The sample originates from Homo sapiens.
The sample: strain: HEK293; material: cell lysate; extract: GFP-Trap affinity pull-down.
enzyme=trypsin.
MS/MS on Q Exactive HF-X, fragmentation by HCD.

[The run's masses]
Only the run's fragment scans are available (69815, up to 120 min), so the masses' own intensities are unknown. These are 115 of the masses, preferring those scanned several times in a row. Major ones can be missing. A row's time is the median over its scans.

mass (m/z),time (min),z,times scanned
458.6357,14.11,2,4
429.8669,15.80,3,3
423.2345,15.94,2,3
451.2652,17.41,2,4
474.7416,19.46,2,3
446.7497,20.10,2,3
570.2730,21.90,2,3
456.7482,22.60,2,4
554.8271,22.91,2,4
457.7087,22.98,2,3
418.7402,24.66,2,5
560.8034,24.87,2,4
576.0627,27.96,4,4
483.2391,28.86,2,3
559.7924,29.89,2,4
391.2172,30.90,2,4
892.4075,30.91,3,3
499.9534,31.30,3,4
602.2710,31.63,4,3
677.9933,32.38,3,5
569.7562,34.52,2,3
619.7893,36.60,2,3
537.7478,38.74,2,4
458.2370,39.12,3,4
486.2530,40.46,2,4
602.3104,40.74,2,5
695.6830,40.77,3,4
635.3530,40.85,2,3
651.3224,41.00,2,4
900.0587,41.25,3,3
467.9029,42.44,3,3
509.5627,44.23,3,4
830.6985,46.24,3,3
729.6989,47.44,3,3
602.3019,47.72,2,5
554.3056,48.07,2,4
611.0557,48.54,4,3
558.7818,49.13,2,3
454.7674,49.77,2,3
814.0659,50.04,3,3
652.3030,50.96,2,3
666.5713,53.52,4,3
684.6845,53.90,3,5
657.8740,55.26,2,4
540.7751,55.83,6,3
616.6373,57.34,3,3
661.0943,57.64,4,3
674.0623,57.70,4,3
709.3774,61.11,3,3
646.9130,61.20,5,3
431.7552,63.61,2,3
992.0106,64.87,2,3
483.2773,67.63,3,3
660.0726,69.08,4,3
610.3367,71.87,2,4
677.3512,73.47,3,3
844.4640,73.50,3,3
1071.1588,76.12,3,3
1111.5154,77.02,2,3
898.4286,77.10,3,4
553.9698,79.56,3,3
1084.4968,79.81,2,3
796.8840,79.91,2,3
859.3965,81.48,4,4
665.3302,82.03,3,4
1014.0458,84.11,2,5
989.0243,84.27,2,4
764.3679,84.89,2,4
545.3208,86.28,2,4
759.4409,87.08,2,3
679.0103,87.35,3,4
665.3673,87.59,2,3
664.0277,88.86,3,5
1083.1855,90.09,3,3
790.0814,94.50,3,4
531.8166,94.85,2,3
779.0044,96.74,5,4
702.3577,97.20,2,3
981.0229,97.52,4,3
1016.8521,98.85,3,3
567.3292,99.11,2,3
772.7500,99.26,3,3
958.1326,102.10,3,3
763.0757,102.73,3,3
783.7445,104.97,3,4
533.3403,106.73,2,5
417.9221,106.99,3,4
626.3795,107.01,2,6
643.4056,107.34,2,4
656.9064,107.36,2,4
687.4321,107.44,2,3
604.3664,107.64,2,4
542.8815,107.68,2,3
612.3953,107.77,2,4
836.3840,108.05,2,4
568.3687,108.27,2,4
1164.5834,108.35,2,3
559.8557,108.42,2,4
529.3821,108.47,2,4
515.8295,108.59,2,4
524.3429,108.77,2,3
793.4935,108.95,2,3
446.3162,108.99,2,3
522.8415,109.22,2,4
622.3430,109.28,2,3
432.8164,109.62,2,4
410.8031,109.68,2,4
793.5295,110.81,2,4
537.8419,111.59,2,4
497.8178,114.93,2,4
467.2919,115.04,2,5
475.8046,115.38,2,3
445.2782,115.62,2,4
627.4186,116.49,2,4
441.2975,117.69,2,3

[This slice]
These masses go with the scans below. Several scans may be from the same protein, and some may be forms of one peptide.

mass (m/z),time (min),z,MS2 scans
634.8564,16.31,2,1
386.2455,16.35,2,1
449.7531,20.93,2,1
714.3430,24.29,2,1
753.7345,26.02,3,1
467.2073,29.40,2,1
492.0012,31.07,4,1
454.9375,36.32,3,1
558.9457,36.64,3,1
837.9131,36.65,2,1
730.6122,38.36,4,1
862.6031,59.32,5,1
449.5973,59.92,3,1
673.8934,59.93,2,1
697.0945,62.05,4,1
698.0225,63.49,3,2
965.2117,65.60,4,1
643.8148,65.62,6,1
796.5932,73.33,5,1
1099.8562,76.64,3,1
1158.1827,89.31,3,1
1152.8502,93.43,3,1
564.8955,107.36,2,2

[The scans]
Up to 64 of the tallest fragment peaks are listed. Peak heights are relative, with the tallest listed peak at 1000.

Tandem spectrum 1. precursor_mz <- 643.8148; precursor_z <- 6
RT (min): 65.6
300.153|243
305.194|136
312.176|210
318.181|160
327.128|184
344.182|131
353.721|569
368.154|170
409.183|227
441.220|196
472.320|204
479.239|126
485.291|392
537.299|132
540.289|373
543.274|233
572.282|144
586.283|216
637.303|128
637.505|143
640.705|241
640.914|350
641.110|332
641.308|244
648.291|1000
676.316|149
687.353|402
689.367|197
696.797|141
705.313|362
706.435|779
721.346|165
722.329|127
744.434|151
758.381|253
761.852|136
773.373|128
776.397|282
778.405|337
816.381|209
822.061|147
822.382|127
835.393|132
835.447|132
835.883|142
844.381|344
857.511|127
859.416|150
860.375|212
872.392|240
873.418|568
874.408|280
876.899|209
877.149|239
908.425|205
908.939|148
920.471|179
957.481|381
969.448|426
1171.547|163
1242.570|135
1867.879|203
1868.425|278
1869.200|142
Assignments:
* 472.320 = y4
* 305.194 = y5++ +H
* 706.435 = y6 +P
* 353.721 = y6++
* 872.392 = y15++
* 540.289 = y9-H2O++
Rank 1: ALAVELLDKVNNPDNHAHYTEADDDDFEPHAIIR (0.60)

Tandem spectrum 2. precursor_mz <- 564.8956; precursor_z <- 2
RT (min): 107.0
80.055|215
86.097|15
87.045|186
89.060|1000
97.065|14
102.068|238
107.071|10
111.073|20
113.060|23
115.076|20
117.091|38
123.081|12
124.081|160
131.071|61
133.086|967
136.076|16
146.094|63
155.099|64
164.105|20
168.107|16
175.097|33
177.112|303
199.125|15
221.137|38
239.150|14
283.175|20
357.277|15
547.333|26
Assignments: none
Rank 1: not identified

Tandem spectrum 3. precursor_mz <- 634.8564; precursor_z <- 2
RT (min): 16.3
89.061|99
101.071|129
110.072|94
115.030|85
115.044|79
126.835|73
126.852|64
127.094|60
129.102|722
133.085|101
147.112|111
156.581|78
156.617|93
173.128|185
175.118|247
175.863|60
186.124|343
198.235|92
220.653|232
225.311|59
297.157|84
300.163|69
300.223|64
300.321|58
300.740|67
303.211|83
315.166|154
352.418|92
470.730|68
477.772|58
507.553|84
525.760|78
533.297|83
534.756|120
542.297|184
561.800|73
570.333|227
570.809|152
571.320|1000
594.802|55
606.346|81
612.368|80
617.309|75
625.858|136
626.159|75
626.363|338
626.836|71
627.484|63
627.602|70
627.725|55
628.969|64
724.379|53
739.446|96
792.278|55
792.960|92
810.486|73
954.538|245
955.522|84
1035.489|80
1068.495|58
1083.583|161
Assignments:
* 147.112 = y1 +K
* 303.211 = y2 +R
* 626.363 = y5 +SHV
* 739.446 = y6 +L
* 810.486 = y7 +A
* 954.538 = y9 +GS
* 477.772 = y9++
* 1083.583 = y10 +E
* 542.297 = y10++
* 606.346 = y11++ +K
* 186.124 = b2 +GK
* 315.166 = b3 +E
* 561.800 = b11++
* 129.102 = y1-H2O
* 533.297 = y10-H2O++
* 297.157 = b3-H2O
* 625.858 = prec-H2O++
* 110.072 = Imm-H
Rank 1: GKEGSALSHVRK (0.99)

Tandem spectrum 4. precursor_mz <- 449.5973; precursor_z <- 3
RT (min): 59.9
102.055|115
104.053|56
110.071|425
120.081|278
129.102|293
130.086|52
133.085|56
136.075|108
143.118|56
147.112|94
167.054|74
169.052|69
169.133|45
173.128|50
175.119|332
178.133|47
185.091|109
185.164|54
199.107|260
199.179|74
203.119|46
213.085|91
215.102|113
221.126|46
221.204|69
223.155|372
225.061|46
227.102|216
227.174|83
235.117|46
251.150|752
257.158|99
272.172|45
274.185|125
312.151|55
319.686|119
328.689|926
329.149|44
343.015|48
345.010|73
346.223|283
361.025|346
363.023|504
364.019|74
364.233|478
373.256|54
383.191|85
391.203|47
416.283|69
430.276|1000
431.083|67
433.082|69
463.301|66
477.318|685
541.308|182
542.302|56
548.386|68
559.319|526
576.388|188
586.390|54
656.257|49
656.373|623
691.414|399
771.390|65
Assignments:
* 175.119 = y1 +R
* 274.185 = y2 +V
* 373.256 = y3 +V
* 430.276 = y4 +G
* 559.319 = y5 +E
* 656.373 = y6 +P
* 328.689 = y6++
* 251.150 = b2 +HL
* 364.233 = b3 +L
* 477.318 = b4 +L
* 576.388 = b5 +V
* 691.414 = b6 +D
* 257.158 = y2-NH3
* 541.308 = y5-H2O
* 319.686 = y6-H2O++
* 346.223 = b3-H2O
* 223.155 = a2
* 185.091 = internal DP-CO
* 199.107 = internal PE-CO
* 199.179 = internal LL-CO
* 213.085 = internal DP
* 215.102 = internal VD
* 227.102 = internal PE
* 227.174 = internal LL
* 383.191 = internal PEGV
* 102.055 = Imm-E
* 110.071 = Imm-H
Rank 1: HLLLVDPEGVVR (0.99)

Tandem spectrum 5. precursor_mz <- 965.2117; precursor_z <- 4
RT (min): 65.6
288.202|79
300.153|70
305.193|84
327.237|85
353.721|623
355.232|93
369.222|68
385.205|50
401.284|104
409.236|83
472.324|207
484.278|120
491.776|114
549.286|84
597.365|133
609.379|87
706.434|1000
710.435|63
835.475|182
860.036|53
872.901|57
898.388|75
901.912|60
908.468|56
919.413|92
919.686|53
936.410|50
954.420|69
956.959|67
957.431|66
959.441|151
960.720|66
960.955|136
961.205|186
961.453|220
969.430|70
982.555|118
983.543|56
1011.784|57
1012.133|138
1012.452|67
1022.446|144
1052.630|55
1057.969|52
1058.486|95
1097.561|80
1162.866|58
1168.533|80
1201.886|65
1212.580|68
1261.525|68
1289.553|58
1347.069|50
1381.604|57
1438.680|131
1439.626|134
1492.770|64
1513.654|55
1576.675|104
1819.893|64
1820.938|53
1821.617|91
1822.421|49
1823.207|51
Assignments:
* 288.202 = y2 +IR
* 401.284 = y3 +I
* 472.324 = y4 +A
* 609.379 = y5 +H
* 305.193 = y5++
* 706.434 = y6 +P
* 353.721 = y6++
* 835.475 = y7 +E
* 982.555 = y8 +F
* 491.776 = y8++
* 1097.561 = y9 +D
* 549.286 = y9++
* 1212.580 = y10 +D
* 1513.654 = y13 +ADD
* 1022.446 = y17++
* 1057.969 = y18++ +A
* 1289.553 = y22++
* 860.036 = y22+++
* 1011.784 = y26+++
* 1168.533 = y30+++
* 355.232 = b4
* 484.278 = b5 +E
* 597.365 = b6 +L
* 710.435 = b7 +L
* 1052.630 = b10 +DKV
* 1492.770 = b14
* 959.441 = b26+++
* 1576.675 = b28++ +FE
* 409.236 = y7-H2O++
* 327.237 = a4
* 960.720 = prec-H2O++++
* 960.955 = prec-NH3++++
* 300.153 = internal AVE
* 961.205 = prec-NH3++++ isotope
* 961.453 = prec-NH3++++ 2nd isotope
Rank 1: ALAVELLDKVNNPDNHAHYTEADDDDFEPHAIIR (0.99)

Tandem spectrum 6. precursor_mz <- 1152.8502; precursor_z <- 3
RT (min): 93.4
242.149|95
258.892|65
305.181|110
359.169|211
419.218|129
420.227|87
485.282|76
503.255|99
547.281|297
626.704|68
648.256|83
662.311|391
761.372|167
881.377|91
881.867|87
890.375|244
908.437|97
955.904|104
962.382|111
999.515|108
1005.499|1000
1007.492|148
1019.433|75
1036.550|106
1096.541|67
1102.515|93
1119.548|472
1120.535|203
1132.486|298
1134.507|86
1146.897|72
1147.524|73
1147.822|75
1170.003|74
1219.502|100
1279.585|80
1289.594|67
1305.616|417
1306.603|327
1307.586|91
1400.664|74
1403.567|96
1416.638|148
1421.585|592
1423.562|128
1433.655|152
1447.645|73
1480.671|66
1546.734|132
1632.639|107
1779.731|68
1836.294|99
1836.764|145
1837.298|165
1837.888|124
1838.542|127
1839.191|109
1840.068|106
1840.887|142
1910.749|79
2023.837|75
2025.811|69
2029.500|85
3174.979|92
Assignments:
* 305.181 = y3 +TGK
* 419.218 = y4 +N
* 547.281 = y6 +GA
* 662.311 = y7 +D
* 761.372 = y8 +V
* 908.437 = y9 +F
* 1005.499 = y10 +P
* 503.255 = y10++
* 1119.548 = y11 +N
* 1305.616 = y12 +W
* 1433.655 = y13 +Q
* 962.382 = b8
* 1132.486 = b10 +GL
* 1219.502 = b11 +S
* 1421.585 = b13 +SD
* 1779.731 = b16 +PNF
* 890.375 = b16++
* 955.904 = b17++ +M
* 2023.837 = b18 +L
* 1102.515 = y11-NH3
* 1416.638 = y13-NH3
* 1403.567 = b13-H2O
* 881.377 = b16-H2O++
* 881.867 = b16-NH3++
* 242.149 = internal LQ
* 359.169 = internal PNF
Rank 1: ETEARDEMGLSSDPNFMLQWNPFVDGANTGK (0.99)

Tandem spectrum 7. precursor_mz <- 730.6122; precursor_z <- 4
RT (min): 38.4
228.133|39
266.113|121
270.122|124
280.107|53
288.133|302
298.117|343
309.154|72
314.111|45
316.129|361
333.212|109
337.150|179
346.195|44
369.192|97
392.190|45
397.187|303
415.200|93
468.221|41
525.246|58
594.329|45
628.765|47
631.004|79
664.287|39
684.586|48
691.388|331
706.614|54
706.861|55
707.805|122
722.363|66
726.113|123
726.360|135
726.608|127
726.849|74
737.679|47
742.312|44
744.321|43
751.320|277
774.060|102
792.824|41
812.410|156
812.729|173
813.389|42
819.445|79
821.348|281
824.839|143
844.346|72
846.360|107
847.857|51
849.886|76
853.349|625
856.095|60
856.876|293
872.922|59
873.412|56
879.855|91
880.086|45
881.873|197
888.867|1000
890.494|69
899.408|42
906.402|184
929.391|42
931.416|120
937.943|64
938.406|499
Assignments:
* 594.329 = y5
* 691.388 = y6 +P
* 346.195 = y6++
* 819.445 = y7 +Q
* 890.494 = y8 +A
* 706.861 = y13++
* 631.004 = y18+++
* 774.060 = y23+++
* 812.410 = y24+++ +D
* 856.095 = y25+++ +M
* 266.113 = b3-NH3
* 337.150 = b4-NH3
* 937.943 = b20-H2O++
* 726.113 = prec-H2O++++
* 726.360 = prec-NH3++++
* 726.608 = prec-NH3++++ isotope
Rank 1: QGPAMDGTAAEPRPGAGSLQHAQPPPQPR (0.90)

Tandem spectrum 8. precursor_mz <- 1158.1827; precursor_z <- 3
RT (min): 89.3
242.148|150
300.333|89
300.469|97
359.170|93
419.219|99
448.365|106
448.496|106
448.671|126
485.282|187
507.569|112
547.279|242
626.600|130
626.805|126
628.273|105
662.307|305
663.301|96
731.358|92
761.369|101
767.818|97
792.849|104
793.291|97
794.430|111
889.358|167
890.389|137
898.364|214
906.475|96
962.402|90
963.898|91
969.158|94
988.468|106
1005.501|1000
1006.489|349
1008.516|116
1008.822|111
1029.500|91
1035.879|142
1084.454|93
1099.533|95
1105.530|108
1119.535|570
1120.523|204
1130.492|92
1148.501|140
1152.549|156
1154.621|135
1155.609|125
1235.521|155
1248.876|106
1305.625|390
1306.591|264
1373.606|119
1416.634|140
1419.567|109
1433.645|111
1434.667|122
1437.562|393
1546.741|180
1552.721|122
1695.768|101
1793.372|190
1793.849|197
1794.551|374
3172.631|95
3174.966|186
Against scan 6, this peptide measures about 16.00 Da heavier. Recurring here: scan 6's y4, y6, y7, y8, y10, y11, y12 and y13. Moved by the same mass, divided by the ion's charge: scan 6's b10 to 1148.501, b11 to 1235.521, b13 to 1437.562, b16++ to 898.364, b17++ to 963.898.
Assignments:
* 419.219 = y4
* 547.279 = y6 +GA
* 662.307 = y7 +D
* 761.369 = y8 +V
* 1005.501 = y10 +PF
* 1119.535 = y11 +N
* 1305.625 = y12 +W
* 1433.645 = y13 +Q
* 1546.741 = y14 +L
* 1148.501 = b10
* 1235.521 = b11 +S
* 1437.562 = b13 +SD
* 767.818 = b14++ +P
* 898.364 = b16++ +NF
* 963.898 = b17++ +M
* 1084.454 = b19++ +LQ
* 988.468 = y10-NH3
* 1416.634 = y13-NH3
* 1130.492 = b10-H2O
* 1419.567 = b13-H2O
* 889.358 = b16-H2O++
* 242.148 = internal LQ
* 359.170 = internal PNF
Rank 1: ETEARDEM(+15.99)GLSSDPNFMLQWNPFVDGANTGK (0.90)

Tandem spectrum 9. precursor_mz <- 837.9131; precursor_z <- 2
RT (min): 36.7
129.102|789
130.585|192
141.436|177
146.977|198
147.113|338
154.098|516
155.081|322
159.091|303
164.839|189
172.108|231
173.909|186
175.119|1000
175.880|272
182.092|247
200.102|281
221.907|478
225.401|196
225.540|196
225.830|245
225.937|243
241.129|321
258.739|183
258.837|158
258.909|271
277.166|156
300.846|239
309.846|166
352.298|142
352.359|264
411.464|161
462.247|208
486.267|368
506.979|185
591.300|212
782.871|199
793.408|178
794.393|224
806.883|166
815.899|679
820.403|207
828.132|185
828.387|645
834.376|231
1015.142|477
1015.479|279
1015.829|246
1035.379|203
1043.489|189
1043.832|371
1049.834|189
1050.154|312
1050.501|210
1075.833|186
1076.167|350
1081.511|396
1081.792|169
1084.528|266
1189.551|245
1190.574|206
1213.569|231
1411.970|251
Assignments:
* 175.119 = y1 +R
* 462.247 = y3 +WT
* 591.300 = y4 +E
* 834.376 = y7 +GGE
* 1189.551 = y11
* 486.267 = b4
* 1084.528 = b11
* 1213.569 = b12 +E
* 241.129 = b2-NH3
* 159.091 = Imm-W
Rank 1: TRVEGGQLGGEEWTR (0.90)

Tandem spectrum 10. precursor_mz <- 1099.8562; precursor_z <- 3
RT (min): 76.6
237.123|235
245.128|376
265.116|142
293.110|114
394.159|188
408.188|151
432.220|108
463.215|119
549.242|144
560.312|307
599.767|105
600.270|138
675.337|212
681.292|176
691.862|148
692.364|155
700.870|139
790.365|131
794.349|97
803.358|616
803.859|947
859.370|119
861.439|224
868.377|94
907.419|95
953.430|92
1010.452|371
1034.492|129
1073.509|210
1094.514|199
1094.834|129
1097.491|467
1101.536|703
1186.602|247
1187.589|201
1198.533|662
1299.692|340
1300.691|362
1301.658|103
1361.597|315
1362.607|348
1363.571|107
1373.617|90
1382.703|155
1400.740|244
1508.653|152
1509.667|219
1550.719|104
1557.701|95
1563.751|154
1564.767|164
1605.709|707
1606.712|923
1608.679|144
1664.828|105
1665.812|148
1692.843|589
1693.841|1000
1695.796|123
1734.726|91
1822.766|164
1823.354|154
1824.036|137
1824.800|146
Assignments:
* 432.220 = y3 +QER
* 560.312 = y4 +K
* 675.337 = y5 +D
* 790.365 = y6 +D
* 953.430 = y7 +Y
* 1010.452 = y8 +G
* 1097.491 = y9 +S
* 549.242 = y9++
* 1198.533 = y10 +T
* 599.767 = y10++
* 1361.597 = y11 +Y
* 681.292 = y11++
* 1508.653 = y12 +F
* 1605.709 = y13 +P
* 803.358 = y13++
* 1734.726 = y14 +E
* 463.215 = b4
* 861.439 = b7 +IER
* 1073.509 = b9 +PD
* 1186.602 = b10 +L
* 1299.692 = b11 +I
* 1400.740 = b12 +T
* 700.870 = b12++
* 1692.843 = b14 +YE
* 794.349 = y13-H2O++
* 859.370 = y14-NH3++
* 1382.703 = b12-H2O
* 691.862 = b12-H2O++
* 692.364 = b12-NH3++
* 237.123 = internal TY-CO
* 245.128 = internal PF
* 265.116 = internal TY
* 293.110 = internal YE
* 394.159 = internal TYE
* 408.188 = internal PFY
* 600.270 = y10++ isotope
* 803.859 = y13++ isotope
* 1300.691 = b11 isotope
* 1362.607 = y11 isotope
* 1509.667 = y12 isotope
* 1606.712 = y13 isotope
* 1693.841 = b14 isotope
Rank 1: AIYDIERPDLITYEPFYTSGYDDKQER (0.99)

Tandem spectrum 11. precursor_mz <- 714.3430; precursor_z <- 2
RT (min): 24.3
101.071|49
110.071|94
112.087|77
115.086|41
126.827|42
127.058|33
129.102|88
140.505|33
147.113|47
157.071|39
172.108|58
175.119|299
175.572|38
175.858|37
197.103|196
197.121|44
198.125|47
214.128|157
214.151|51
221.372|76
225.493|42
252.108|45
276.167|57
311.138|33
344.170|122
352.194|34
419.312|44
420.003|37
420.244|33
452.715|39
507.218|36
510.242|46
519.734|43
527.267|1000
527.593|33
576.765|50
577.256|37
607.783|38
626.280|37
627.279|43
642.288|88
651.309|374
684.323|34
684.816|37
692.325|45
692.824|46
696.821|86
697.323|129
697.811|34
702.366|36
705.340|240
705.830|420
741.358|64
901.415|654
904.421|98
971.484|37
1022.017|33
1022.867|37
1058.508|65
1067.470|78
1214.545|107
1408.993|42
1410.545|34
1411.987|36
Assignments:
* 175.119 = y1 +R
* 276.167 = y2 +T
* 527.267 = y4 +HN
* 642.288 = y5 +D
* 741.358 = y6 +V
* 904.421 = y7 +Y
* 452.715 = y7++
* 1067.470 = y8 +Y
* 1214.545 = y9 +F
* 607.783 = y9++
* 214.128 = b2 +GR
* 344.170 = b5++ +FYY
* 901.415 = b7 +VD
* 519.734 = b8++ +H
* 576.765 = b9++ +N
* 627.279 = b10++ +T
* 510.242 = y4-NH3
* 197.103 = b2-NH3
* 705.340 = prec-H2O++
* 705.830 = prec-NH3++
* 252.108 = internal HN
* 311.138 = internal FY
* 110.071 = Imm-H
* 112.087 = Imm-R-NH3
Rank 1: GRFYYVDHNTR (0.99)

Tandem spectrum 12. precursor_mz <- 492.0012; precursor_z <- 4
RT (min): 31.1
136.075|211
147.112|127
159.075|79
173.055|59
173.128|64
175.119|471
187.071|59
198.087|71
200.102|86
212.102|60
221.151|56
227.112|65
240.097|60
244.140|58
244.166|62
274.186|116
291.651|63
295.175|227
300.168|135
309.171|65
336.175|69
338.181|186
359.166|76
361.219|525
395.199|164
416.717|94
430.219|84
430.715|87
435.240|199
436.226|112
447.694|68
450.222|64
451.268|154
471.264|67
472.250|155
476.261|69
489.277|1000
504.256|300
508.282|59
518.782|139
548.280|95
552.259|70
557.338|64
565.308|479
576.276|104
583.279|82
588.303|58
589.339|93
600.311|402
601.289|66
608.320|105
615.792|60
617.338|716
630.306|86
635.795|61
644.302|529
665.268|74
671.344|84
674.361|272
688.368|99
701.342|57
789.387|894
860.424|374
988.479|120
Assignments:
* 175.119 = y1 +R
* 338.181 = y2 +Y
* 451.268 = y3 +I
* 565.308 = y4 +N
* 615.792 = b10++
* 644.302 = b11++ +G
* 548.280 = y4-NH3
* 635.795 = b11-NH3++
* 136.075 = Imm-Y
Rank 1: SPQHFHRPDQGINIYR (0.90)
Probably mixed in: FREALGDAQQSVR, charge 3, m/z 492.92; its peaks: y2 274.186, y3 361.219, y4 489.277, b4 504.256, b5 617.338, b6 674.361, y6 688.368, b7 789.387, b8 860.424, b9 988.479

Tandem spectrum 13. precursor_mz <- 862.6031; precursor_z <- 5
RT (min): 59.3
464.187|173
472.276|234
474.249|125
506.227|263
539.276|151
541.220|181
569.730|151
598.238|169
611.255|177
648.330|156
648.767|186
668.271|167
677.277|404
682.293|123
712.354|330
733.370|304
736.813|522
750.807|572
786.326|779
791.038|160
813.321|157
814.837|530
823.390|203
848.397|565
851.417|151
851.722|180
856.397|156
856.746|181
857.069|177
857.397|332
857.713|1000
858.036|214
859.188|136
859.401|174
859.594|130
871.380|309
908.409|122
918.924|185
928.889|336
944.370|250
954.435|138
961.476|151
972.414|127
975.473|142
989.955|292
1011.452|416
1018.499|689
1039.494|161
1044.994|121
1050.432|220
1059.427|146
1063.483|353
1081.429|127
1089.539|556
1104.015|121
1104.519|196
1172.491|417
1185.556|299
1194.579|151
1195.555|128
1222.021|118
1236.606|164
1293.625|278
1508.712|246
Assignments:
* 474.249 = y4
* 1011.452 = y9
* 506.227 = y9++
* 908.409 = y25+++
* 539.276 = b10++
* 648.330 = b12++ +FA
* 712.354 = b13++ +Q
* 859.188 = prec-NH3^5
Rank 1: NGLHRPVSTDFAQYNSYGDVSGGVRDYQTLPDGHMPAMR (0.60)

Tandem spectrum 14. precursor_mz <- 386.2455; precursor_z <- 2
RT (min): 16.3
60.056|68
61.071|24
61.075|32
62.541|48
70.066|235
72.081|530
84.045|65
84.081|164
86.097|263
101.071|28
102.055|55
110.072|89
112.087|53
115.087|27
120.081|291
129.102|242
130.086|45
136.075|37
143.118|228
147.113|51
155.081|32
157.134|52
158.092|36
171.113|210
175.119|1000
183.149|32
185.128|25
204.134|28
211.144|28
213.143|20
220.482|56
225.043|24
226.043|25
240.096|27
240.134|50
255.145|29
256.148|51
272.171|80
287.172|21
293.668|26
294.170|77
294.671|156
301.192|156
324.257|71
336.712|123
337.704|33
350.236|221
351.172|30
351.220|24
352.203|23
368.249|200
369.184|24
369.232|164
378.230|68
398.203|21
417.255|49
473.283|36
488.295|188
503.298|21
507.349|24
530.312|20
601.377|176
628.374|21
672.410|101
Assignments:
* 147.113 = y1 +K
* 417.255 = y3 +NR
* 488.295 = y4 +A
* 601.377 = y5 +L
* 301.192 = y5++
* 672.410 = y6 +A
* 336.712 = y6++
* 171.113 = b2 +VA
* 129.102 = y1-H2O
* 130.086 = y1-NH3
* 143.118 = a2
* 72.081 = Imm-V
* 84.081 = Imm-K-NH3
* 86.097 = Imm-L/I
* 112.087 = Imm-R-NH3
Rank 1: VALANRK (0.98)

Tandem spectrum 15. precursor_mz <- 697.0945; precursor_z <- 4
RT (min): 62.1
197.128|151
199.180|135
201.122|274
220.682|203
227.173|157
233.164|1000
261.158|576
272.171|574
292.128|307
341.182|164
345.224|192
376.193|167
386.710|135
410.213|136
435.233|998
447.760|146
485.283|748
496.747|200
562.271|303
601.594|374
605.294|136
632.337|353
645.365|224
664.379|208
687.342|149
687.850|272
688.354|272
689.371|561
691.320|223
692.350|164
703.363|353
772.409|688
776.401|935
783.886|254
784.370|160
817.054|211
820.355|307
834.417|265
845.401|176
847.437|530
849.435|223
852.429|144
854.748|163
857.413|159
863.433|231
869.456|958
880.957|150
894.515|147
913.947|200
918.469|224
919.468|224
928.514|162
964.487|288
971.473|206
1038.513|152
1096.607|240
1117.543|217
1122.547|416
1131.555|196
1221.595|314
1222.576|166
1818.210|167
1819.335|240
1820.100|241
Assignments:
* 772.409 = y6
* 386.710 = y6++
* 869.456 = y7 +P
* 435.233 = y7++
* 687.342 = y19+++
* 1117.543 = y21++ +SS
* 261.158 = b2 +FL
* 852.429 = y7-NH3
* 233.164 = a2
Rank 1: FLYQSSSASTDHDPLGPLPPGWEKR (0.60)

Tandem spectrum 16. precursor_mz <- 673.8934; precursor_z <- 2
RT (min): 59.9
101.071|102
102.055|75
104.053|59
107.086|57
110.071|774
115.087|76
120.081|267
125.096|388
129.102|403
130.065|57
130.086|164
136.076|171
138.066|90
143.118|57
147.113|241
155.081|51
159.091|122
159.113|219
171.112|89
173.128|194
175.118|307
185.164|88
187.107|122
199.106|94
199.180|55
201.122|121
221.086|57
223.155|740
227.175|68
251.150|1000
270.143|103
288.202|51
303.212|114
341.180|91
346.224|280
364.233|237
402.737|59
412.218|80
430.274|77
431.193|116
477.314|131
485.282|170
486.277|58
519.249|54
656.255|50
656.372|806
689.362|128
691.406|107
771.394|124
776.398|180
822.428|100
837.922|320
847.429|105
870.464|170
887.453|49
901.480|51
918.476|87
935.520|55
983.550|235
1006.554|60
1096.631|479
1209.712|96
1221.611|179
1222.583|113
The same neutral mass as scan 4, in a different charge state and at about the same time. Recurring here: that scan's b2, b3, b4, b6, y1, y4 and y6.
Assignments:
* 175.118 = y1 +R
* 430.274 = y4 +GVV
* 656.372 = y6 +PE
* 771.394 = y7 +D
* 870.464 = y8 +V
* 983.550 = y9 +L
* 1096.631 = y10 +L
* 1209.712 = y11 +L
* 251.150 = b2 +HL
* 364.233 = b3 +L
* 477.314 = b4 +L
* 691.406 = b6 +VD
* 346.224 = b3-H2O
* 223.155 = a2
* 199.180 = internal LL-CO
* 227.175 = internal LL
* 102.055 = Imm-E
* 110.071 = Imm-H
Rank 1: HLLLVDPEGVVR (0.99)

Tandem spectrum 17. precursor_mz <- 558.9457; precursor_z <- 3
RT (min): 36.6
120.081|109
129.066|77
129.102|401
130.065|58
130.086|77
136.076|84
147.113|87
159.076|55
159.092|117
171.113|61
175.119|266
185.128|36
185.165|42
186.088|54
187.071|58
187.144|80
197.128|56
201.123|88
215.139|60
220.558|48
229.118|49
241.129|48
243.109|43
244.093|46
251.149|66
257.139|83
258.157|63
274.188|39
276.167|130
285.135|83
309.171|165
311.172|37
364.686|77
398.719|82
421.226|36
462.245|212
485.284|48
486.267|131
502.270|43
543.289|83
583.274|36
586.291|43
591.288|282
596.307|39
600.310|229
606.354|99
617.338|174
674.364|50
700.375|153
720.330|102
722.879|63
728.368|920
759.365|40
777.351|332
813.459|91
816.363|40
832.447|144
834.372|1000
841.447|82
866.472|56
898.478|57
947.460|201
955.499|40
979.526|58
The same neutral mass as scan 9, in a different charge state and at about the same time. Shared peaks include that scan's b4, y1, y3, y4 and y7.
Assignments:
* 175.119 = y1 +R
* 276.167 = y2 +T
* 462.245 = y3 +W
* 591.288 = y4 +E
* 720.330 = y5 +E
* 777.351 = y6 +G
* 834.372 = y7 +G
* 947.460 = y8 +L
* 258.157 = b2 +TR
* 486.267 = b4 +VE
* 543.289 = b5 +G
* 600.310 = b6 +G
* 728.368 = b7 +Q
* 364.686 = b7++
* 841.447 = b8 +L
* 421.226 = b8++
* 898.478 = b9 +G
* 955.499 = b10 +G
* 816.363 = y7-H2O
* 241.129 = b2-NH3
* 700.375 = a7
* 813.459 = a8
* 159.076 = internal EG-CO
* 171.113 = internal LG
* 186.088 = internal GQ
* 187.071 = internal EG
* 201.123 = internal VE-CO
* 229.118 = internal VE
* 243.109 = internal GGQ
* 244.093 = internal EGG
* 159.092 = Imm-W
Rank 1: TRVEGGQLGGEEWTR (0.99)

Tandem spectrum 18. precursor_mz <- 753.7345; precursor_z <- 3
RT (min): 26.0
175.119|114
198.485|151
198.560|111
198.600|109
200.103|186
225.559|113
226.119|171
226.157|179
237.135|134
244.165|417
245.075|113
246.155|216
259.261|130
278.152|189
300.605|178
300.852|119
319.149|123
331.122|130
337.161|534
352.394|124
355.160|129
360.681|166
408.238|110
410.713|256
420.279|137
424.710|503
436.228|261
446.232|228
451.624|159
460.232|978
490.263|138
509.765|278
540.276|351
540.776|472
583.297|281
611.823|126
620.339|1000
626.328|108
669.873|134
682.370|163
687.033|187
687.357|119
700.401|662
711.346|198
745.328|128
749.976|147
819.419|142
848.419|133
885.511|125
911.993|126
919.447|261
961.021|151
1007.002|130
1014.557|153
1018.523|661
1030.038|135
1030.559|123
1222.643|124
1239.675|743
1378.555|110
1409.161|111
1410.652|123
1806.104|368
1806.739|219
Assignments: none
Rank 1: no reliable match
Seems to contain ions of: AQHVFQHAVPQEGKPITNQK, charge 3, m/z 753.07; its peaks: b2 200.103, b3 337.161, b4 436.228, y4 490.263, b5 583.297, y6 700.401, b7 848.419, y8 885.511, b8 919.447, y9 1014.557, b9 1018.523, y11 1239.675

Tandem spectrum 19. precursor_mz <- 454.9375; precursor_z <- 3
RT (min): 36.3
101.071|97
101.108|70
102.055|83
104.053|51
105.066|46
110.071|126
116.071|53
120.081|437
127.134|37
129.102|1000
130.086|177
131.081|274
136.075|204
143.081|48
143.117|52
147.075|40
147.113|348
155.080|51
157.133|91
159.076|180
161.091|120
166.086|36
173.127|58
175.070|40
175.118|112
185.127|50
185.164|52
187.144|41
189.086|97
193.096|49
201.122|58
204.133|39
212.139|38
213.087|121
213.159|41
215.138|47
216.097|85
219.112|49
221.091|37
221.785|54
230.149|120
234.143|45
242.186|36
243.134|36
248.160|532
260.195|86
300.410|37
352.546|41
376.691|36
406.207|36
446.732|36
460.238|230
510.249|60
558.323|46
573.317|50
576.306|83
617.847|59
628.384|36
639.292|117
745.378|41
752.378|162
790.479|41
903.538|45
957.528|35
Assignments:
* 147.113 = y1 +K
* 248.160 = y2 +T
* 460.238 = y4 +PD
* 573.317 = y5 +I
* 617.847 = y11++
* 790.479 = b7
* 558.323 = b10++ +IPD
* 129.102 = y1-H2O
* 130.086 = y1-NH3
* 230.149 = y2-H2O
* 116.071 = y2-NH3++
* 101.108 = a1
* 120.081 = Imm-F
Rank 1: KFALTTKIPDTK (0.90)

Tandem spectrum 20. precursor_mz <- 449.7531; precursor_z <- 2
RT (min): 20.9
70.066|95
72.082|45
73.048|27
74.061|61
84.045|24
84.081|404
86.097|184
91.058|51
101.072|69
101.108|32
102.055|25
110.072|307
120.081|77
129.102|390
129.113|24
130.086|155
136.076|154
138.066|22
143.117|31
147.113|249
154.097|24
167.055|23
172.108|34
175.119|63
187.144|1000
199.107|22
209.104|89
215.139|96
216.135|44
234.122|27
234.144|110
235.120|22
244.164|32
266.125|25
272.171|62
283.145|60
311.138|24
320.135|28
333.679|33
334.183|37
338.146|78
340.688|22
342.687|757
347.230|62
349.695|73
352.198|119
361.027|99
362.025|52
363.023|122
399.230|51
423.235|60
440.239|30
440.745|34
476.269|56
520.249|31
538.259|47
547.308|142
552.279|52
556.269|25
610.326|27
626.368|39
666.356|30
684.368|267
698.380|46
Assignments:
* 147.113 = y1 +K
* 234.144 = y2 +S
* 347.230 = y3 +L
* 476.269 = y4 +E
* 547.308 = y5 +A
* 684.368 = y6 +H
* 342.687 = y6++
* 399.230 = y7++ +I
* 215.139 = b2 +TI
* 352.198 = b3 +H
* 423.235 = b4 +A
* 552.279 = b5 +E
* 129.102 = y1-H2O
* 130.086 = y1-NH3
* 216.135 = y2-H2O
* 666.356 = y6-H2O
* 333.679 = y6-H2O++
* 334.183 = b3-H2O
* 74.061 = a1
* 187.144 = a2
* 440.745 = prec-H2O++
* 209.104 = internal HA
* 320.135 = internal HAE-H2O
* 338.146 = internal HAE
* 84.045 = Imm-E-H2O
* 84.081 = Imm-K-NH3
* 86.097 = Imm-L/I
* 101.108 = Imm-K
* 102.055 = Imm-E
* 110.072 = Imm-H
Rank 1: TIHAELSK (0.99)

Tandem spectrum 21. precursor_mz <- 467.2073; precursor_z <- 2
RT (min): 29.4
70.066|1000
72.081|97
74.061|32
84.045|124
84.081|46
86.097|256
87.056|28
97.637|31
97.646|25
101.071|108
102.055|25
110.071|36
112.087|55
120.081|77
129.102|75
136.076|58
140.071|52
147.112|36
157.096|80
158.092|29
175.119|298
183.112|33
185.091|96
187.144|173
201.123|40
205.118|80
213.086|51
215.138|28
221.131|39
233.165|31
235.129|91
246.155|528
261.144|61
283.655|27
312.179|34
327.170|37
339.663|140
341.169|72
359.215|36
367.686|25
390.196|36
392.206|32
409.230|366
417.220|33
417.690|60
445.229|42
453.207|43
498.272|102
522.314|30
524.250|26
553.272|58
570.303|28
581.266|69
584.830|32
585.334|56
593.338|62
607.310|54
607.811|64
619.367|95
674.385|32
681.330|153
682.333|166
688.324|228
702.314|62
Assignments:
* 175.119 = y1 +R
* 453.207 = y3 +YD
* 524.250 = y4 +A
* 581.266 = y5 +G
* 339.663 = y6++ +P
* 158.092 = y1-NH3
* 84.045 = a1
* 70.066 = Imm-P
* 101.071 = Imm-Q
* 112.087 = Imm-R-NH3
* 136.076 = Imm-Y
Rank 1: (-17.03)-QGSPGAYDR (0.99)

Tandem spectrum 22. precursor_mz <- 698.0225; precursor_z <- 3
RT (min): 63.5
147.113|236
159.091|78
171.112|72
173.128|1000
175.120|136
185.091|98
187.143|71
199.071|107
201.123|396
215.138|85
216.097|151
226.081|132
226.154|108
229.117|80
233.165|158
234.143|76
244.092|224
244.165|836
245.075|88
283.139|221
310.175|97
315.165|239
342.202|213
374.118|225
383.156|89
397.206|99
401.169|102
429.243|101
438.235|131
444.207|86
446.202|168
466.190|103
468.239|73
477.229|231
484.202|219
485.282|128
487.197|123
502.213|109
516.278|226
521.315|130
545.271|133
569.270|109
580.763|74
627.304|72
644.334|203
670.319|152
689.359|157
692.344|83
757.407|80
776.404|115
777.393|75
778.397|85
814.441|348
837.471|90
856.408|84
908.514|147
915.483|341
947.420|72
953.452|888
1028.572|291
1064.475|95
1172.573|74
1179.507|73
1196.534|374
Assignments:
* 147.113 = y1 +K
* 244.165 = y2 +P
* 429.243 = y4 +GQ
* 516.278 = y5 +S
* 644.334 = y6 +Q
* 757.407 = y7 +L
* 814.441 = y8 +G
* 915.483 = y9 +T
* 1028.572 = y10 +L
* 1064.475 = b10
* 226.154 = y2-H2O
* 627.304 = y6-NH3
* 778.397 = y15-NH3++
* 199.071 = b2-H2O
* 401.169 = b4-H2O
* 502.213 = b5-H2O
* 947.420 = b9-H2O
* 692.344 = prec-NH3+++
* 283.139 = internal PGQ
* 446.202 = internal PGQY
* 545.271 = internal PGQYV
Rank 1: ESTTTPGQYVLTGLQSGQPK (0.90)
Probably mixed in: TVNEPWTMGFSK, charge 2, m/z 698.83; its peaks: b2 201.123, y2 234.143, b3 315.165, y4 438.235, b4 444.207, y5 569.270, y6 670.319, y8 953.452, y10 1196.534

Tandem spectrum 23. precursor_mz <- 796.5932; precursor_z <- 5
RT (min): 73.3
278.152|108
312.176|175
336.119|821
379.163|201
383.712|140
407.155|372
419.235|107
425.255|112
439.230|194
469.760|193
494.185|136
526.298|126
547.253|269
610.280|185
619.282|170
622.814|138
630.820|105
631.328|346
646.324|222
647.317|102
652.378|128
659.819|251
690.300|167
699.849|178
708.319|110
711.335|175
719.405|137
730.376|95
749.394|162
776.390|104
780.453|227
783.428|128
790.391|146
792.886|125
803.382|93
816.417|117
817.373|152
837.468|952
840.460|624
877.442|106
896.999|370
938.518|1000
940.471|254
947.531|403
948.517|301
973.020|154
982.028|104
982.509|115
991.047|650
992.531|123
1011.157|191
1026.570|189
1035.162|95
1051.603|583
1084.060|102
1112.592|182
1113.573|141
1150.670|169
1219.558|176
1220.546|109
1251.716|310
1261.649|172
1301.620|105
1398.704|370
Assignments:
* 278.152 = y2 +MK
* 547.253 = y5 +GPD
* 646.324 = y6 +V
* 816.417 = y8 +AV
* 622.814 = y12++
* 1398.704 = y14 +PG
* 699.849 = y14++
* 792.886 = y15++ +W
* 940.471 = y26+++
* 1011.157 = y28+++ +PD
* 749.394 = b7
* 877.442 = b8 +Q
* 439.230 = b8++
Rank 1: FSKFPAAQAPDPSETPKIETDHWPGPPSFAVVGPDMK (0.90)

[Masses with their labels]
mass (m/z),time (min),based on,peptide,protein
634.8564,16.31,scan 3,GKEGSALSHVRK,LSM12
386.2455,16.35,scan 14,VALANRK,FKBP8
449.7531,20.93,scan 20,TIHAELSK,FKBP8
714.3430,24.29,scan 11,GRFYYVDHNTR,WWP2
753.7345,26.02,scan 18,unassigned,-
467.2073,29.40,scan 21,(-17.03)-QGSPGAYDR,WWP2
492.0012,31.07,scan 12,SPQHFHRPDQGINIYR,a variant or close relative of ABLIM1
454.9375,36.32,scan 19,KFALTTKIPDTK,MAP4K5
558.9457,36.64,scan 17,TRVEGGQLGGEEWTR,SHC1
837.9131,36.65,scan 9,TRVEGGQLGGEEWTR,SHC1
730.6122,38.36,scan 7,QGPAMDGTAAEPRPGAGSLQHAQPPPQPR,PDPK1 (or a close relative)
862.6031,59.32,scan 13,NGLHRPVSTDFAQYNSYGDVSGGVRDYQTLPDGHMPAMR (uncertain),"ABLIM1, if the peptide is right"
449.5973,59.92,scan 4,HLLLVDPEGVVR,SHC1 (or a close relative)
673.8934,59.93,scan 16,HLLLVDPEGVVR,SHC1 (or a close relative)
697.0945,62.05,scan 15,FLYQSSSASTDHDPLGPLPPGWEKR (uncertain),"WWP2, if the peptide is right"
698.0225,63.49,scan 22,ESTTTPGQYVLTGLQSGQPK,SHC1
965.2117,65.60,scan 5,ALAVELLDKVNNPDNHAHYTEADDDDFEPHAIIR,MAP4K5
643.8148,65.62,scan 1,ALAVELLDKVNNPDNHAHYTEADDDDFEPHAIIR (uncertain),"MAP4K5, if the peptide is right"
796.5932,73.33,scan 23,FSKFPAAQAPDPSETPKIETDHWPGPPSFAVVGPDMK,ABLIM1
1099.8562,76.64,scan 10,AIYDIERPDLITYEPFYTSGYDDKQER,ABLIM1
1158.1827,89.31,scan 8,ETEARDEM(+15.99)GLSSDPNFMLQWNPFVDGANTGK,MAP4K5
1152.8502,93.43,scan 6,ETEARDEMGLSSDPNFMLQWNPFVDGANTGK,MAP4K5
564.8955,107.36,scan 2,"probably a PEG-type polymer or detergent, in a series with steps of C2H4O",-

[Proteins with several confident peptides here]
- Scans 4, 9, 16, 17 and 22: 3 peptides of SHC-transforming protein 1 (SHC1, P29353). These scans cover residues 122-136 and 512-543 of its 583 residues. 1 of the peptides could also come from a close relative.
- Scans 5, 6, 8 and 19: 3 peptides of Mitogen-activated protein kinase kinase kinase kinase 5 (MAP4K5, Q9Y4K4). These scans cover residues 285-318, 351-381 and 609-620 of its 846 residues. Scan 1 may belong here too.
- Scans 10, 12 and 23: 3 peptides of Actin-binding LIM protein 1 (ABLIM1, O14639) or of its close relatives. Scan 13 may belong here too.
- Scans 11 and 21: 2 peptides of NEDD4-like E3 ubiquitin-protein ligase WWP2 (WWP2, O00308). These scans cover residues 344-354 and 485-493 of its 870 residues. Scan 15 may belong here too.
- Scans 14 and 20: 2 peptides of Peptidyl-prolyl cis-trans isomerase FKBP8 (FKBP8, Q14318). These scans cover residues 218-224 and 341-348 of its 412 residues.